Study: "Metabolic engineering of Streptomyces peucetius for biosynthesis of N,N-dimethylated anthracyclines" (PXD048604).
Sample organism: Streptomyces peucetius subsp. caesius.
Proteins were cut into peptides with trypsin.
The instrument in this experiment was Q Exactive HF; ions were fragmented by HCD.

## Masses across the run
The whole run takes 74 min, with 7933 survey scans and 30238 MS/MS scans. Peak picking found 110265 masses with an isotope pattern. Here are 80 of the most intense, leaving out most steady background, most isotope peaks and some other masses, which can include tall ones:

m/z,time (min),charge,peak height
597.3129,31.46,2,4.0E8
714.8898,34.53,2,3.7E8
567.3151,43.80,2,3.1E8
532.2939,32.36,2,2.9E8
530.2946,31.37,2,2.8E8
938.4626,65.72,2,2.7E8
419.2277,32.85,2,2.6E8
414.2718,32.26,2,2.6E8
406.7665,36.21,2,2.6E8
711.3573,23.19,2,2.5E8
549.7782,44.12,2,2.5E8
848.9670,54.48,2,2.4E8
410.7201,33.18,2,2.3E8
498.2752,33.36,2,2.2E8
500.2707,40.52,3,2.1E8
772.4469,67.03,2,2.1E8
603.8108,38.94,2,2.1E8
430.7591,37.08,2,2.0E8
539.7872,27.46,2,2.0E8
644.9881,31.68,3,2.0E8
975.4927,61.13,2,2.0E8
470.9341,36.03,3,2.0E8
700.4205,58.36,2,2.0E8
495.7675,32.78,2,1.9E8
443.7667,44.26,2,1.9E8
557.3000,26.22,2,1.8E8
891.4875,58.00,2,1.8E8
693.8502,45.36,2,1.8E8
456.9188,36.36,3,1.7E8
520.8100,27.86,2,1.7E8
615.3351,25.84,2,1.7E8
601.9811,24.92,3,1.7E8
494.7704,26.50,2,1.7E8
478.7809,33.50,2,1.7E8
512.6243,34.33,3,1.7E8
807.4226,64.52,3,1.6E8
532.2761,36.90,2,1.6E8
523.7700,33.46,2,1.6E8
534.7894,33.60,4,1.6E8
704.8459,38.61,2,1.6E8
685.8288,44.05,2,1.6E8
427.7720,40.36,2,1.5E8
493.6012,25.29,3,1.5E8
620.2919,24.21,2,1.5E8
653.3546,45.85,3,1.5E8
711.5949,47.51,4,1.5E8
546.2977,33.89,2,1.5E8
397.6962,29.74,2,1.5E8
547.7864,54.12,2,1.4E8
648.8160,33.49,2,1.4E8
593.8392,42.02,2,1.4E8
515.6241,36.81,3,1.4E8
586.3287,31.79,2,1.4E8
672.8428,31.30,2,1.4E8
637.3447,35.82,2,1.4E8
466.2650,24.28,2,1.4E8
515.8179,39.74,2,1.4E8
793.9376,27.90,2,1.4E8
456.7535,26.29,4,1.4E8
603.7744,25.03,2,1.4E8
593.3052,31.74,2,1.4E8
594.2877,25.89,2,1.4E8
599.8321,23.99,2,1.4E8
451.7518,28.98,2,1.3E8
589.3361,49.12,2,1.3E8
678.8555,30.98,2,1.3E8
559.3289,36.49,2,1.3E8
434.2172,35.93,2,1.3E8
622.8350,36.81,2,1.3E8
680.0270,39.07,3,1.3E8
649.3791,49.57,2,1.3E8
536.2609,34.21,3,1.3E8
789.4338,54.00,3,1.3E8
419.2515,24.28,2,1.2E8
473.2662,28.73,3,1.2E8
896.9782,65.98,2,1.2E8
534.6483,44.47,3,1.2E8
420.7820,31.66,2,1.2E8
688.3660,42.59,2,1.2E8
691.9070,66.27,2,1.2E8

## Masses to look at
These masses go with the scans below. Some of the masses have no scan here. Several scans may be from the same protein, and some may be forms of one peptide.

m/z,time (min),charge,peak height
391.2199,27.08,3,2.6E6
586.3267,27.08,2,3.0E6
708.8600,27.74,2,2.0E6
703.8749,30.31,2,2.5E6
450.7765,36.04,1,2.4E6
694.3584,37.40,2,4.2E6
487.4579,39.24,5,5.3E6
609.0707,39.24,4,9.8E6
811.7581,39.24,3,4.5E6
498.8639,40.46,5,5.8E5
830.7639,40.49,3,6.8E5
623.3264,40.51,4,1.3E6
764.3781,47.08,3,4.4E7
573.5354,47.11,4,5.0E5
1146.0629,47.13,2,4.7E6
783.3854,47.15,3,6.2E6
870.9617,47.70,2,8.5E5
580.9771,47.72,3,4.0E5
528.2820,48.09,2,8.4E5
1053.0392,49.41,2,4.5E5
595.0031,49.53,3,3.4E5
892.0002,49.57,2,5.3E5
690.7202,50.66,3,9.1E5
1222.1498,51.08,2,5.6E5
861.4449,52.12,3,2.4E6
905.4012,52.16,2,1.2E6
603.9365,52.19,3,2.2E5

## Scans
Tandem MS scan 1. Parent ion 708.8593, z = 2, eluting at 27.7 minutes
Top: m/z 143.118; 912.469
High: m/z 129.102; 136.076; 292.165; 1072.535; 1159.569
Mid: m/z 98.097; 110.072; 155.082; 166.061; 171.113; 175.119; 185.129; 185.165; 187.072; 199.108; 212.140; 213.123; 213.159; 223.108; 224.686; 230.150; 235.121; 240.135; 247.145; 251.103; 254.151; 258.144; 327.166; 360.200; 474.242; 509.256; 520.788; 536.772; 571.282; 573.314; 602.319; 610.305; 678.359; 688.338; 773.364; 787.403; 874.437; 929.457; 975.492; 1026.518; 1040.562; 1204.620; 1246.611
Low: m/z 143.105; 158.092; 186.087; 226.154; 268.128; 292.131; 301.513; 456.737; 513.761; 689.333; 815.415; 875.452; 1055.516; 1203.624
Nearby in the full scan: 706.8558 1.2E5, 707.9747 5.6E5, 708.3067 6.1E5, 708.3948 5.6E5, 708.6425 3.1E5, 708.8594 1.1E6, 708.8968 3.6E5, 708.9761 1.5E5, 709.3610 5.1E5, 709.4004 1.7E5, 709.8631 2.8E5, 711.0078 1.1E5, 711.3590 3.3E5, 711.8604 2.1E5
Hits: unidentified
Seems to contain ions of: VIYKPHPFTGTR [z=2] - y1 175.119, b2 213.159, y6 678.359, y7 815.415, y8 912.469, y9 1040.562, y10 1203.624

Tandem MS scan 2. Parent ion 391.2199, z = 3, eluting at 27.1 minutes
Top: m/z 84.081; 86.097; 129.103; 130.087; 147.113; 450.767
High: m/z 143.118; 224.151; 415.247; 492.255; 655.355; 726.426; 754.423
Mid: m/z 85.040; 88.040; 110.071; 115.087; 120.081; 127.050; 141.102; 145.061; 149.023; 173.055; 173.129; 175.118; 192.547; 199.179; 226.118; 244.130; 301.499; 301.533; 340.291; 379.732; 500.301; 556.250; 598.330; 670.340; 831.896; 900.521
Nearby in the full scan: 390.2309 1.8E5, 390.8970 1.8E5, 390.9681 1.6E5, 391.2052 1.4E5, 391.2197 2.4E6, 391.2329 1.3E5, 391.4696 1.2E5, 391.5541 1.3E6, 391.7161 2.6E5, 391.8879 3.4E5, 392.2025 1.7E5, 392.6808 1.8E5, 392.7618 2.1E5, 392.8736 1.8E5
Hits: {"DGVAALRGEGVK": 0.90}
Identified fragments:
  84.081 imm(K-NH3)
  86.097 imm(L/I)
  88.040 a1
  129.103 y1-H2O
  130.087 y1-NH3
  145.061 a2
  147.113 y1
  173.055 b2
  244.130 a3
  379.732 y7++
  415.247 y8++
  450.767 y9++
  500.301 y10++
  900.521 y9

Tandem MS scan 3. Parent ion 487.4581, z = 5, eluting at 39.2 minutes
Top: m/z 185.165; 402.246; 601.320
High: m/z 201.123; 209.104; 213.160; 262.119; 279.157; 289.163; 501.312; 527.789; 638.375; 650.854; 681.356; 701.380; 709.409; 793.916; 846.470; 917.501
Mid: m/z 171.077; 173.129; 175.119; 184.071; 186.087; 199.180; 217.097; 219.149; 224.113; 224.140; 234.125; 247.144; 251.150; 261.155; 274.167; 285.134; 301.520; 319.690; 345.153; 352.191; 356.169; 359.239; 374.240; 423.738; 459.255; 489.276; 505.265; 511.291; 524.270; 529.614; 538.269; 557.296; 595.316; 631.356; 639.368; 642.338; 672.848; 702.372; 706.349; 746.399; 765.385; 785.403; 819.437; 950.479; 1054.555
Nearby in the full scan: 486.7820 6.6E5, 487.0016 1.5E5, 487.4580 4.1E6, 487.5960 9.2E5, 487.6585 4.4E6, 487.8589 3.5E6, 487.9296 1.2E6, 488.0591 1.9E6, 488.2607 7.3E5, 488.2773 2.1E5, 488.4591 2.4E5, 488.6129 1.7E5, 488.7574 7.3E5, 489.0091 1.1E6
Hits: {"IVFNTGSGAGQTVFHAHAHVLGGR": 0.99}
Identified fragments:
  173.129 internal-TV-CO
  175.119 y1
  185.165 a2
  186.087 internal-GQ
  201.123 internal-TV
  209.104 internal-HA
  213.160 b2
  219.149 internal-VF-CO
  234.125 internal-FN-CO
  247.144 internal-VF
  262.119 internal-FN
  285.134 internal-FH
  289.163 y3
  319.690 y6++
  352.191 y10+++
  356.169 internal-FHA
  402.246 y4
  423.738 y8++
  459.255 y9++
  501.312 y5
  527.789 y10++
  529.614 y15+++
  601.320 y11++
  638.375 y6
  642.338 y12-NH3++
  650.854 y12++
  701.380 y13++
  709.409 y7
  785.403 b16-H2O++
  793.916 y15++
  846.470 y8
  917.501 y9
  1054.555 y10

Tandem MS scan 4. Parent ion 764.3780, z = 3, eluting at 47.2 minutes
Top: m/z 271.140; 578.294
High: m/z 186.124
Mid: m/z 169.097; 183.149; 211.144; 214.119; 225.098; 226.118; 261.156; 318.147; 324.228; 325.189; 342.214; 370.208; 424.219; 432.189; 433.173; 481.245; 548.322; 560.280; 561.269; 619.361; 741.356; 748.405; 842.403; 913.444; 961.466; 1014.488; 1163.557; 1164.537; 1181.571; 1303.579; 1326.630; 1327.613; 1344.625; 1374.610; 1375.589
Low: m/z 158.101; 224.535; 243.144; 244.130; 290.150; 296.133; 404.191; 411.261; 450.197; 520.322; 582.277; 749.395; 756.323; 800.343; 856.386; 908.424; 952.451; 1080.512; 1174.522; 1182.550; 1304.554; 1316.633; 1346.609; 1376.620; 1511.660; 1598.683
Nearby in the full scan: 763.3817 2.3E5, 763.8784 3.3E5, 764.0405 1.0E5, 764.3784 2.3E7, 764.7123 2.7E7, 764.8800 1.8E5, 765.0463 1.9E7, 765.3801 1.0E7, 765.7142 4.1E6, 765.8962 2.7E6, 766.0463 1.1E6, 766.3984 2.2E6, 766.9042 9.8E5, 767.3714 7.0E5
Hits: {"GVNVPLLSHAEC[+57.0215]TATYPGYNK": 0.99}
Identified fragments:
  183.149 internal-PL-CO
  186.124 internal-VN-CO
  211.144 internal-PL
  214.119 internal-VN
  225.098 internal-SH
  243.144 a3
  244.130 y2-NH3
  261.156 y2
  271.140 b3
  296.133 internal-SHA
  318.147 internal-YPG
  324.228 internal-PLL
  342.214 a4
  370.208 b4
  411.261 internal-PLLS
  424.219 y3
  432.189 internal-PGYN
  481.245 y4
  548.322 internal-PLLSH
  561.269 y5-NH3
  578.294 y5
  741.356 y6
  842.403 y7
  856.386 y15++
  913.444 y8
  952.451 y17-H2O++
  961.466 y17++
  1014.488 y9
  1174.522 y10
  1374.610 y12
  1511.660 y13
  1598.683 y14

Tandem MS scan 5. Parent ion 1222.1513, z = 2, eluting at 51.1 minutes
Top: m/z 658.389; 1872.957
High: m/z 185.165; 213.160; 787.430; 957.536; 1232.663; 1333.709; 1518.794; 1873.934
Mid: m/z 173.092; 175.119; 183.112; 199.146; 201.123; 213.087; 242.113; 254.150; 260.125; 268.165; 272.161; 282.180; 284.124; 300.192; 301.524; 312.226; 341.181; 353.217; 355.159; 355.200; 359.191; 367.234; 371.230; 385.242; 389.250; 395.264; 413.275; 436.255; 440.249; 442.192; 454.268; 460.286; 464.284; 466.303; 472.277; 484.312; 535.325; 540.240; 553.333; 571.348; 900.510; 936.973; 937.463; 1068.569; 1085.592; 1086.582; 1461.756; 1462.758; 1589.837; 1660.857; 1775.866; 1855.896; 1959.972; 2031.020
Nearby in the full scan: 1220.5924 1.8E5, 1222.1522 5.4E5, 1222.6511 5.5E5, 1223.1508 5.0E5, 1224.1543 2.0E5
Hits: {"IVVTASPDAAGQTFQGIEPTATIR": 0.85, "IVVTASPDAAGQTFQGIEPTATLR": 0.15}
The I/L forms fit the peaks equally well.
Identified fragments for the leading candidate:
  173.092 internal-TA
  175.119 y1
  183.112 internal-VT-H2O
  185.165 a2
  199.146 internal-VV
  201.123 internal-VT
  213.087 internal-PD
  213.160 b2
  242.113 internal-TAS-H2O
  254.150 internal-VTA-H2O
  260.125 internal-TAS
  272.161 internal-VTA
  282.180 internal-VVT-H2O
  284.124 internal-PDA
  300.192 internal-VVT
  312.226 b3
  355.159 internal-PDAA
  359.191 internal-VTAS
  371.230 internal-VVTA
  389.250 y3
  395.264 b4-H2O
  413.275 b4
  460.286 y4
  466.303 b5-H2O
  484.312 b5
  540.240 internal-PDAAGQ
  553.333 b6-H2O
  571.348 b6
  658.389 y6
  787.430 y7
  900.510 y8
  936.973 y18++
  957.536 y9
  1068.569 y10-NH3
  1085.592 y10
  1232.663 y11
  1333.709 y12
  1461.756 y13
  1462.758 y13 M+1
  1518.794 y14
  1589.837 y15
  1660.857 y16
  1775.866 y17
  1855.896 y18-NH3
  1872.957 y18
  1959.972 y19
  2031.020 y20

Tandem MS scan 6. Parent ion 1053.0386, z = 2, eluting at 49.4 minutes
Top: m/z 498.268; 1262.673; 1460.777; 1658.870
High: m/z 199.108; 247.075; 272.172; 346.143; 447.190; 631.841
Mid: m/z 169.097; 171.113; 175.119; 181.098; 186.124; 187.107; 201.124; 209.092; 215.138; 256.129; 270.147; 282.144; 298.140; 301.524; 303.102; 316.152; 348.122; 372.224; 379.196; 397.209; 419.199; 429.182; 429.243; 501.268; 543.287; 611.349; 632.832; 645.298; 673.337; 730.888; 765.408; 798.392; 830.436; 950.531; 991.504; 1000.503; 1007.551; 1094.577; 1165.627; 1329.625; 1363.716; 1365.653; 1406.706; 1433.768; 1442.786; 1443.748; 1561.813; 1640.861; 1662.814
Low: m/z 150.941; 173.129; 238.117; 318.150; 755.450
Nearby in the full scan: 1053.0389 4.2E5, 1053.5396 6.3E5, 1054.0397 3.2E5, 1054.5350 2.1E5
Hits: {"MDVTPTPTPASGPELLPEPR": 0.99}
Identified fragments:
  169.097 internal-PA
  171.113 internal-TP-CO
  173.129 internal-VT-CO
  175.119 y1
  181.098 internal-TP-H2O
  199.108 internal-TP
  201.124 internal-VT
  238.117 internal-PAS-H2O
  247.075 b2
  256.129 internal-PAS
  270.147 internal-TPA
  272.172 y2
  298.140 internal-DVT-H2O
  316.152 internal-DVT
  318.150 a3
  346.143 b3
  397.209 internal-TPTP
  429.182 b4-H2O
  447.190 b4
  498.268 y4
  611.349 y5
  631.841 y12++
  645.298 b6
  730.888 y14++
  950.531 y8
  1007.551 y9
  1094.577 y10
  1165.627 y11
  1262.673 y12
  1363.716 y13
  1443.748 y14-NH3
  1460.777 y14
  1561.813 y15
  1640.861 y16-H2O
  1658.870 y16

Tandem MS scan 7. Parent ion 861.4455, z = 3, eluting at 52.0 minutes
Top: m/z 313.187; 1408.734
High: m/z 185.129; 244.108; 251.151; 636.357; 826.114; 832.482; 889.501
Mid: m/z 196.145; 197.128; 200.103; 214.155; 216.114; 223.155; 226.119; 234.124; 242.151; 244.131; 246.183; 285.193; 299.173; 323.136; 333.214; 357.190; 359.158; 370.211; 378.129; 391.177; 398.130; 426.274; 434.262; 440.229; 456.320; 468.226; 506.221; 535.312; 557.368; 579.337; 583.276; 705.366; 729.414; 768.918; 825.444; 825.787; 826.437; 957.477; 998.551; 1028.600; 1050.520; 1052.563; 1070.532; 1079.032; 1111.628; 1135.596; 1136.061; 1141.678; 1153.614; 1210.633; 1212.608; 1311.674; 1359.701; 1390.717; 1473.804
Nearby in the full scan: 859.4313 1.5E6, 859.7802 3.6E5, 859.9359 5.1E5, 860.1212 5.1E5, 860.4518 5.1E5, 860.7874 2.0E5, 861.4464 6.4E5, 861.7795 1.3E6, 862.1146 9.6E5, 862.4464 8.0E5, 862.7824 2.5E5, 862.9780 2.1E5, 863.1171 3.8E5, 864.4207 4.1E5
Hits: {"LAQIGWFDDKPTGTYGPVTTTSVK": 0.99}
Identified fragments:
  185.129 b2
  197.128 internal-PV
  200.103 internal-AQ
  214.155 internal-QI-CO
  216.114 internal-GW-CO
  242.151 internal-QI
  244.108 internal-GW
  244.131 internal-DK
  246.183 y2
  285.193 a3
  299.173 internal-QIG
  313.187 b3
  333.214 y3
  359.158 internal-DDK
  370.211 internal-AQIG
  378.129 internal-FDD
  391.177 internal-GWF
  426.274 b4
  434.262 y4
  535.312 y5
  636.357 y6
  768.918 y15++
  826.437 y16++
  832.482 y8
  889.501 y9
  957.477 y18++
  1050.520 y19++
  1052.563 y10
  1079.032 y20++
  1135.596 y11-H2O
  1153.614 y11
  1210.633 y12
  1311.674 y13
  1390.717 y14-H2O
  1408.734 y14

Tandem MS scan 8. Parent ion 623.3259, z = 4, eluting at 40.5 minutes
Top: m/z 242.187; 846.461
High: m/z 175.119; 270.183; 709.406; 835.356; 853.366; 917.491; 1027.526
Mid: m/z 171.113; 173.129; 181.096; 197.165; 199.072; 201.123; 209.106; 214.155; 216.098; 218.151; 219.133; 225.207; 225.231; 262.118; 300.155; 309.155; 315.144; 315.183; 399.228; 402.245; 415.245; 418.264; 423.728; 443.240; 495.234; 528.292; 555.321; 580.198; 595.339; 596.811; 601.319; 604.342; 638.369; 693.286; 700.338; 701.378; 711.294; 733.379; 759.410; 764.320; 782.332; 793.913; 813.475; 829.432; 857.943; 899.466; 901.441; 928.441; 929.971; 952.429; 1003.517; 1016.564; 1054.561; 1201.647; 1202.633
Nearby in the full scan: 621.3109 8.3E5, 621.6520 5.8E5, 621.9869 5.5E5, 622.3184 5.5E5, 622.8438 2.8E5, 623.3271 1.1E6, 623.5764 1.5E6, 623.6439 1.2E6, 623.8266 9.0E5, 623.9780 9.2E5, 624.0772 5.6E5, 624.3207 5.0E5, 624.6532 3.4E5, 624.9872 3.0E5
Relative to scan 3, the neutral mass is about 57.02 Da heavier. The peaks in common include that scan's y6, y7, y8, y9, y10, y11++, y13++ and y15++. Shifted by that mass: scan 3's b2 to 270.183.
Hits: {"[+57.0215]-IVFNTGSGAGQTVFHAHAHVLGGR": 0.85}
Identified fragments:
  171.113 b1
  173.129 internal-TV-CO
  175.119 y1
  201.123 internal-TV
  216.098 internal-NT
  242.187 a2
  262.118 internal-FN
  270.183 b2
  402.245 y4
  601.319 y11++
  638.369 y6
  701.378 y13++
  709.406 y7
  793.913 y15++
  829.432 y16++
  846.461 y8
  857.943 y17++
  917.491 y9
  929.971 y19++
  1054.561 y10
  1201.647 y11

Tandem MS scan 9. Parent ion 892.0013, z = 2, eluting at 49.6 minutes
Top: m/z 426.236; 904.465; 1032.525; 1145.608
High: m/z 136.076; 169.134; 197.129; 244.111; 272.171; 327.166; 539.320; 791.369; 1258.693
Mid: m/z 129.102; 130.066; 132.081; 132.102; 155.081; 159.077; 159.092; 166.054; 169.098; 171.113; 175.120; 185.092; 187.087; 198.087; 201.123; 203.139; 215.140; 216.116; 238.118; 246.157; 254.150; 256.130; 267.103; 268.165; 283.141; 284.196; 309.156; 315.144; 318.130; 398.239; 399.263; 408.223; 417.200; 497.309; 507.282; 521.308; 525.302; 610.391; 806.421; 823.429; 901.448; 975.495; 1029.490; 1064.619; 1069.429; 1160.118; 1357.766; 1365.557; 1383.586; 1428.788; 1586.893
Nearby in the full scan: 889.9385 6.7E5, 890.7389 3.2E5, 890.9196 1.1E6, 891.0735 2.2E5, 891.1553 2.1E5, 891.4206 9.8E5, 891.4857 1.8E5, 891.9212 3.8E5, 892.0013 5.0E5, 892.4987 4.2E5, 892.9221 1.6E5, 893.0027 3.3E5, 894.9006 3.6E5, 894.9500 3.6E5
Hits: {"VPGTAVILGAPTAQGGAFR": 0.99}
Identified fragments:
  155.081 internal-PG
  159.077 internal-GT
  169.098 internal-AP
  169.134 a2
  171.113 internal-AV
  175.120 y1
  197.129 b2
  238.118 internal-PGT-H2O
  254.150 b3
  256.130 internal-PGT
  284.196 internal-AVI
  327.166 internal-PGTA
  398.239 a5
  408.223 b5-H2O
  426.236 b5
  497.309 a6
  525.302 b6
  539.320 internal-PGTAVI
  904.465 y9
  975.495 y10
  1032.525 y11
  1145.608 y12
  1258.693 y13
  1357.766 y14
  1428.788 y15

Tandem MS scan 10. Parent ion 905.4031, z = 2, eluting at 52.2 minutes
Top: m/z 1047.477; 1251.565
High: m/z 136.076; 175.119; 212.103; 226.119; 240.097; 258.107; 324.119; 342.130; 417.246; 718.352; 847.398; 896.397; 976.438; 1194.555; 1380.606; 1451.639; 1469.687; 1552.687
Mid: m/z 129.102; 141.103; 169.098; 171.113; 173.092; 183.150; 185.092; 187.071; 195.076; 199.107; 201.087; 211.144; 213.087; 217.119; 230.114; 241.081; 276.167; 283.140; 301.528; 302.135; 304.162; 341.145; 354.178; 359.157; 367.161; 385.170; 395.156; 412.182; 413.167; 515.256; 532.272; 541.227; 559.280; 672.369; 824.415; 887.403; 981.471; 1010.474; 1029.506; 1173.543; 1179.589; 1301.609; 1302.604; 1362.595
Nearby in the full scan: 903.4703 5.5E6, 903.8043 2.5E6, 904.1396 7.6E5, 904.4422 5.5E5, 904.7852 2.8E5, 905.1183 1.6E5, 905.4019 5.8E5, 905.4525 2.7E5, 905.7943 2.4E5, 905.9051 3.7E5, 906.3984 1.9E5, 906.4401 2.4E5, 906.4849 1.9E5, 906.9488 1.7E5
Hits: {"QETAEGFAEEWDLER": 0.99}
Identified fragments:
  173.092 internal-TA
  175.119 y1
  187.071 internal-EG
  201.087 internal-AE
  230.114 a2
  240.097 b2-H2O
  241.081 b2-NH3
  258.107 b2
  302.135 internal-ETA
  304.162 y2
  341.145 b3-H2O
  342.130 b3-NH3
  359.157 b3
  412.182 b4-H2O
  413.167 b4-NH3
  417.246 y3
  532.272 y4
  541.227 b5-H2O
  718.352 y5
  847.398 y6
  896.397 precursor-H2O++
  976.438 y7
  1047.477 y8
  1194.555 y9
  1251.565 y10
  1362.595 y11-H2O
  1380.606 y11
  1451.639 y12
  1552.687 y13

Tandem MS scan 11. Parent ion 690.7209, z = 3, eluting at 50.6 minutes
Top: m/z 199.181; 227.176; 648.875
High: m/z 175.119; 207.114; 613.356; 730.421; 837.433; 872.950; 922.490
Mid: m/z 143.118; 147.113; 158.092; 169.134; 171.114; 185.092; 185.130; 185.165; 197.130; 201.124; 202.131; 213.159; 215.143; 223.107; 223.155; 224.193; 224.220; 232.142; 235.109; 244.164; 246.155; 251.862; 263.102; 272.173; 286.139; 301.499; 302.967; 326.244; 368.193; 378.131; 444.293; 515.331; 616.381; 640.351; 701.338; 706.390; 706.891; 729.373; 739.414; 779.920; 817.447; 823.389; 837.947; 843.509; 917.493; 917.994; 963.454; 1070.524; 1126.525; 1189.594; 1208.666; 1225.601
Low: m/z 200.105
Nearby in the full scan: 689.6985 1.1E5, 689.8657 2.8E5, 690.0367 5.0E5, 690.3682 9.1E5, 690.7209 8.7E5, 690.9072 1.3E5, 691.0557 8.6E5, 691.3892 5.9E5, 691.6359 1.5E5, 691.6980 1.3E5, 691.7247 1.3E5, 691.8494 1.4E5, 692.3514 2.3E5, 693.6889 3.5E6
Hits: {"LIVADFDAPSGSGVVLTRPR": 0.90}
Identified fragments:
  143.118 internal-VA-CO
  158.092 y1-NH3
  171.114 internal-VA
  175.119 y1
  185.092 internal-PS
  185.165 internal-IV-CO
  199.181 a2
  213.159 internal-IV
  227.176 b2
  263.102 internal-DF
  272.173 y2
  286.139 internal-VAD
  326.244 b3
  378.131 internal-DFD
  613.356 y12++
  640.351 y13-NH3++
  648.875 y13++
  706.390 y14++
  706.891 y14++ M+1
  779.920 y15++
  837.433 y16++
  872.950 y17++
  922.490 y18++
  1208.666 y12-NH3
Likely co-fragmented peptide: AYAESGRIDYVINTAGVLR [z=3] - b2 235.109, y4 444.293, y5 515.331, y6 616.381, y7 730.421, y8 843.509, b9 963.454, b10 1126.525

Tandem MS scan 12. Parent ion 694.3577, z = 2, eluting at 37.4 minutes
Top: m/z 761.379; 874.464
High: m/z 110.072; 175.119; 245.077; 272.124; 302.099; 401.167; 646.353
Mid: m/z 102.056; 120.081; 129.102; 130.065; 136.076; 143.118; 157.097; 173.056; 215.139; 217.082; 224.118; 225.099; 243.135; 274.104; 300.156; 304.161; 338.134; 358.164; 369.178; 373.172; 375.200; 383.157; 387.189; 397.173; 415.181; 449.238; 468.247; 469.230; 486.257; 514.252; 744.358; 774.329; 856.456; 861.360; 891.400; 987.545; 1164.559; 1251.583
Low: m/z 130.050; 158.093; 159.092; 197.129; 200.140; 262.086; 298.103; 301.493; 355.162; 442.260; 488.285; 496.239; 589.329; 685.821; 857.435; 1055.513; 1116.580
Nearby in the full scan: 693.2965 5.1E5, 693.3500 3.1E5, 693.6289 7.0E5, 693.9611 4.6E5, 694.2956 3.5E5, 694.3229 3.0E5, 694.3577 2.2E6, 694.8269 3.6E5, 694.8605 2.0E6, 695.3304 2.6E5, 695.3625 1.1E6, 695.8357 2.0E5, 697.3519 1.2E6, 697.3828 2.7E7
Hits: {"VGDEIIN[+0.9840]GTIAER": 0.99}
Identified fragments:
  102.056 imm(E)
  129.102 a2
  157.097 b2
  158.093 y1-NH3
  173.056 internal-GD
  175.119 y1
  197.129 internal-TI-H2O
  215.139 internal-TI
  217.082 internal-DE-CO
  243.135 internal-EI
  245.077 internal-DE
  272.124 b3
  274.104 internal-N[+0.9840]GT
  302.099 internal-GDE
  304.161 y2
  358.164 internal-DEI
  373.172 a4
  375.200 y3
  383.157 b4-H2O
  387.189 internal-IN[+0.9840]GT
  401.167 b4
  415.181 internal-GDEI
  486.257 a5
  488.285 y4
  496.239 b5-H2O
  514.252 b5
  589.329 y5
  646.353 y6
  744.358 y7-NH3
  761.379 y7
  856.456 y8-H2O
  857.435 y8-NH3
  874.464 y8
  987.545 y9
  1116.580 y10

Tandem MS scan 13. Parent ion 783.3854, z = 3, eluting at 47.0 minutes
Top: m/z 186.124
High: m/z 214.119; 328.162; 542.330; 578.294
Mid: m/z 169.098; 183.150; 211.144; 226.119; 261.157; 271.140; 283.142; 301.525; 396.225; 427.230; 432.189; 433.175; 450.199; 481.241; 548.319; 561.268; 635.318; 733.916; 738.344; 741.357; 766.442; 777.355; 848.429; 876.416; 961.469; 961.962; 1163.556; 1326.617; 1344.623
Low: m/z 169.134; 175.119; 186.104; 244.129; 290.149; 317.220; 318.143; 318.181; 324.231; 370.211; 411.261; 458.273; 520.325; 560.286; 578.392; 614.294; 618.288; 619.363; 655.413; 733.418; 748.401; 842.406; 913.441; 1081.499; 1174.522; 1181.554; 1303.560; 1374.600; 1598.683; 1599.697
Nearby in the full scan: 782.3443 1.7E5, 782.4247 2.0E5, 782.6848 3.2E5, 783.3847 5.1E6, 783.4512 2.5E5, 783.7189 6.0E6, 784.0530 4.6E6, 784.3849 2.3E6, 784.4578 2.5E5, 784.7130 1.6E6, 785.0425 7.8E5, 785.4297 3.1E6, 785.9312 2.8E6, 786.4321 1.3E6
Against scan 4, the neutral mass is about 57.02 Da heavier. Recurring here: scan 4's y5, y6, y7, y8, y10, y12, y14 and y17++. Moved by the same mass: scan 4's b3 to 328.162, b4 to 427.230.
Hits: {"[+57.0215]-GVNVPLLSHAEC[+57.0215]TATYPGYNK": 0.75}
Identified fragments:
  183.150 internal-PL-CO
  186.124 a2
  211.144 internal-PL
  214.119 b2
  244.129 y2-NH3
  261.157 y2
  318.143 internal-YPG
  324.231 internal-PLL
  328.162 b3
  411.261 internal-PLLS
  427.230 b4
  432.189 internal-PGYN
  481.241 y4
  548.319 internal-PLLSH
  561.268 y5-NH3
  578.294 y5
  619.363 b6-H2O
  733.418 b7-NH3
  741.357 y6
  842.406 y7
  913.441 y8
  961.469 y17++
  1174.522 y10
  1303.560 y11
  1374.600 y12
  1598.683 y14
  1599.697 y14 M+1

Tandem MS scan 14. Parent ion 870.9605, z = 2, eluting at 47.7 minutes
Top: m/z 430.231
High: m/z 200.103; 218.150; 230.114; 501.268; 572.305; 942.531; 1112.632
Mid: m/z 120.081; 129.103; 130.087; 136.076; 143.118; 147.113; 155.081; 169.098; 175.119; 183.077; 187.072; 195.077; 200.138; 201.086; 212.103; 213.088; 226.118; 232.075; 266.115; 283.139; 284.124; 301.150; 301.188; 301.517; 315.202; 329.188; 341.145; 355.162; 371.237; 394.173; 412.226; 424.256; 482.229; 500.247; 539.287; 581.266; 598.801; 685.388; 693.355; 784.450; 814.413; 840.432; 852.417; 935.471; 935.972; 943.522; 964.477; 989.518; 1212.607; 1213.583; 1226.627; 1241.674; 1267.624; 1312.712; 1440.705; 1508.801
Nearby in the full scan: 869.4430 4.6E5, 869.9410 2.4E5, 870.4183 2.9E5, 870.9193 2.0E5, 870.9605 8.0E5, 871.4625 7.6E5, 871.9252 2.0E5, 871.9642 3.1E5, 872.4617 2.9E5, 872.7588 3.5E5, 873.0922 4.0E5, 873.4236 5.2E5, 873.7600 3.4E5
Hits: {"AQTQAEGLASVLAAPDAK": 0.99}
Identified fragments:
  129.103 y1-H2O
  130.087 y1-NH3
  147.113 y1
  169.098 internal-AP
  183.077 b2-NH3
  187.072 internal-EG
  200.103 b2
  200.138 y2-H2O
  201.086 internal-AE
  212.103 internal-QT-H2O
  213.088 internal-PD
  218.150 y2
  230.114 internal-QT
  283.139 b3-H2O
  284.124 b3-NH3
  301.150 b3
  355.162 internal-AAPD
  430.231 y4
  500.247 b5
  501.268 y5
  572.305 y6
  685.388 y7
  784.450 y8
  852.417 b9-H2O
  942.531 y10
  1112.632 y12
  1241.674 y13
  1312.712 y14

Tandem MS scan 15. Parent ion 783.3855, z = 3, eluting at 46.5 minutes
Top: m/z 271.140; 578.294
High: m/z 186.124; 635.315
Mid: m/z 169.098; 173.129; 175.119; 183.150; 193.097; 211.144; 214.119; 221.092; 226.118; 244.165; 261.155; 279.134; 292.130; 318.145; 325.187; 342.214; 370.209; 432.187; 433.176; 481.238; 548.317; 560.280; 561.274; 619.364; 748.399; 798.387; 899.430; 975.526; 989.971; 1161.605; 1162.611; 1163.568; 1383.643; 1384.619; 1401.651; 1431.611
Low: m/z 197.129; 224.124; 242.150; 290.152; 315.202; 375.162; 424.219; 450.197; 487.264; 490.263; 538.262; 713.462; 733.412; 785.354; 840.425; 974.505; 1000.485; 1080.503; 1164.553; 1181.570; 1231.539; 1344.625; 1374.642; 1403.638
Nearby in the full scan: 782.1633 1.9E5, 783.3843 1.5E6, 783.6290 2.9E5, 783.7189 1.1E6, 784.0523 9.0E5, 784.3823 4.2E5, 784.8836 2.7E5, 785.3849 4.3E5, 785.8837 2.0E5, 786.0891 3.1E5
Hits: no peptide assigned

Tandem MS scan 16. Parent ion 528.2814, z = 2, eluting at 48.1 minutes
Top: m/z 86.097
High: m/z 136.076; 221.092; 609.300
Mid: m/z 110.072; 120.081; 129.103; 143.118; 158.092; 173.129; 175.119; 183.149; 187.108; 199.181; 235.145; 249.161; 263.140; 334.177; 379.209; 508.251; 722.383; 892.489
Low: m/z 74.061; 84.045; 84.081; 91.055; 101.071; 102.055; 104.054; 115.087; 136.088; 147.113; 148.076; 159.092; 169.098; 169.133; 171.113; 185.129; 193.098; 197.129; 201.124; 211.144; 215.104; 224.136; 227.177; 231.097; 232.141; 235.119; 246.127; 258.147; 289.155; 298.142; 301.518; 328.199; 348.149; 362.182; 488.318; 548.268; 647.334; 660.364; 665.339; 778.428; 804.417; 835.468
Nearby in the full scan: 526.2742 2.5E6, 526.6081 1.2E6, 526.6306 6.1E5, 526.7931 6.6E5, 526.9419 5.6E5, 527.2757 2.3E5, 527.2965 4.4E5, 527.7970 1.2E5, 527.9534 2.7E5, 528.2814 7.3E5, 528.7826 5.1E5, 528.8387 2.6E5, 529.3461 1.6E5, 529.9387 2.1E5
Hits: {"YGLITEFGR": 0.99}
Identified fragments:
  74.061 imm(T)
  84.045 imm(E-H2O)
  86.097 imm(L/I)
  102.055 imm(E)
  120.081 imm(F)
  136.076 imm(Y)
  143.118 internal-GL-CO
  158.092 y1-NH3
  171.113 internal-GL
  175.119 y1
  193.098 a2
  199.181 internal-LI-CO
  221.092 b2
  227.177 internal-LI
  231.097 internal-TE
  232.141 y2
  334.177 b3
  362.182 y3-NH3
  379.209 y3
  508.251 y4
  609.300 y5
  722.383 y6
  835.468 y7
  892.489 y8

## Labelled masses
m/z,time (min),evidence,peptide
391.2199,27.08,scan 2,DGVAALRGEGVK
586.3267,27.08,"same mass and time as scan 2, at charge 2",DGVAALRGEGVK
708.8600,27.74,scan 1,unlabelled
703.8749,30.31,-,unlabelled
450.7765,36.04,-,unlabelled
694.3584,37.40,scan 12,VGDEIIN[+0.9840]GTIAER
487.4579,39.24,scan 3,IVFNTGSGAGQTVFHAHAHVLGGR
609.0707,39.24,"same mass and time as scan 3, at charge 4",IVFNTGSGAGQTVFHAHAHVLGGR
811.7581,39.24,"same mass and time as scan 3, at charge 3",IVFNTGSGAGQTVFHAHAHVLGGR
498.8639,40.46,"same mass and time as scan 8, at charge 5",[+57.0215]-IVFNTGSGAGQTVFHAHAHVLGGR
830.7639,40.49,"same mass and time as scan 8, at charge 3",[+57.0215]-IVFNTGSGAGQTVFHAHAHVLGGR
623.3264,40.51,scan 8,[+57.0215]-IVFNTGSGAGQTVFHAHAHVLGGR
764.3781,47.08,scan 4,GVNVPLLSHAEC[+57.0215]TATYPGYNK
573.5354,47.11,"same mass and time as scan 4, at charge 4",GVNVPLLSHAEC[+57.0215]TATYPGYNK
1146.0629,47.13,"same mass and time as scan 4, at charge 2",GVNVPLLSHAEC[+57.0215]TATYPGYNK
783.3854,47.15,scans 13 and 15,[+57.0215]-GVNVPLLSHAEC[+57.0215]TATYPGYNK (uncertain)
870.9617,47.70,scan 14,AQTQAEGLASVLAAPDAK
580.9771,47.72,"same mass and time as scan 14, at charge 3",AQTQAEGLASVLAAPDAK
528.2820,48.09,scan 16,YGLITEFGR
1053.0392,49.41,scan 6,MDVTPTPTPASGPELLPEPR
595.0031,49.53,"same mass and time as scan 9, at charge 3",VPGTAVILGAPTAQGGAFR
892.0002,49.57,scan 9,VPGTAVILGAPTAQGGAFR
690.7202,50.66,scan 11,LIVADFDAPSGSGVVLTRPR
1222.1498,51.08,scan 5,IVVTASPDAAGQTFQGIEPTATIR
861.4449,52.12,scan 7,LAQIGWFDDKPTGTYGPVTTTSVK
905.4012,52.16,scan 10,QETAEGFAEEWDLER
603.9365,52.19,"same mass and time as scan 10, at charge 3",QETAEGFAEEWDLER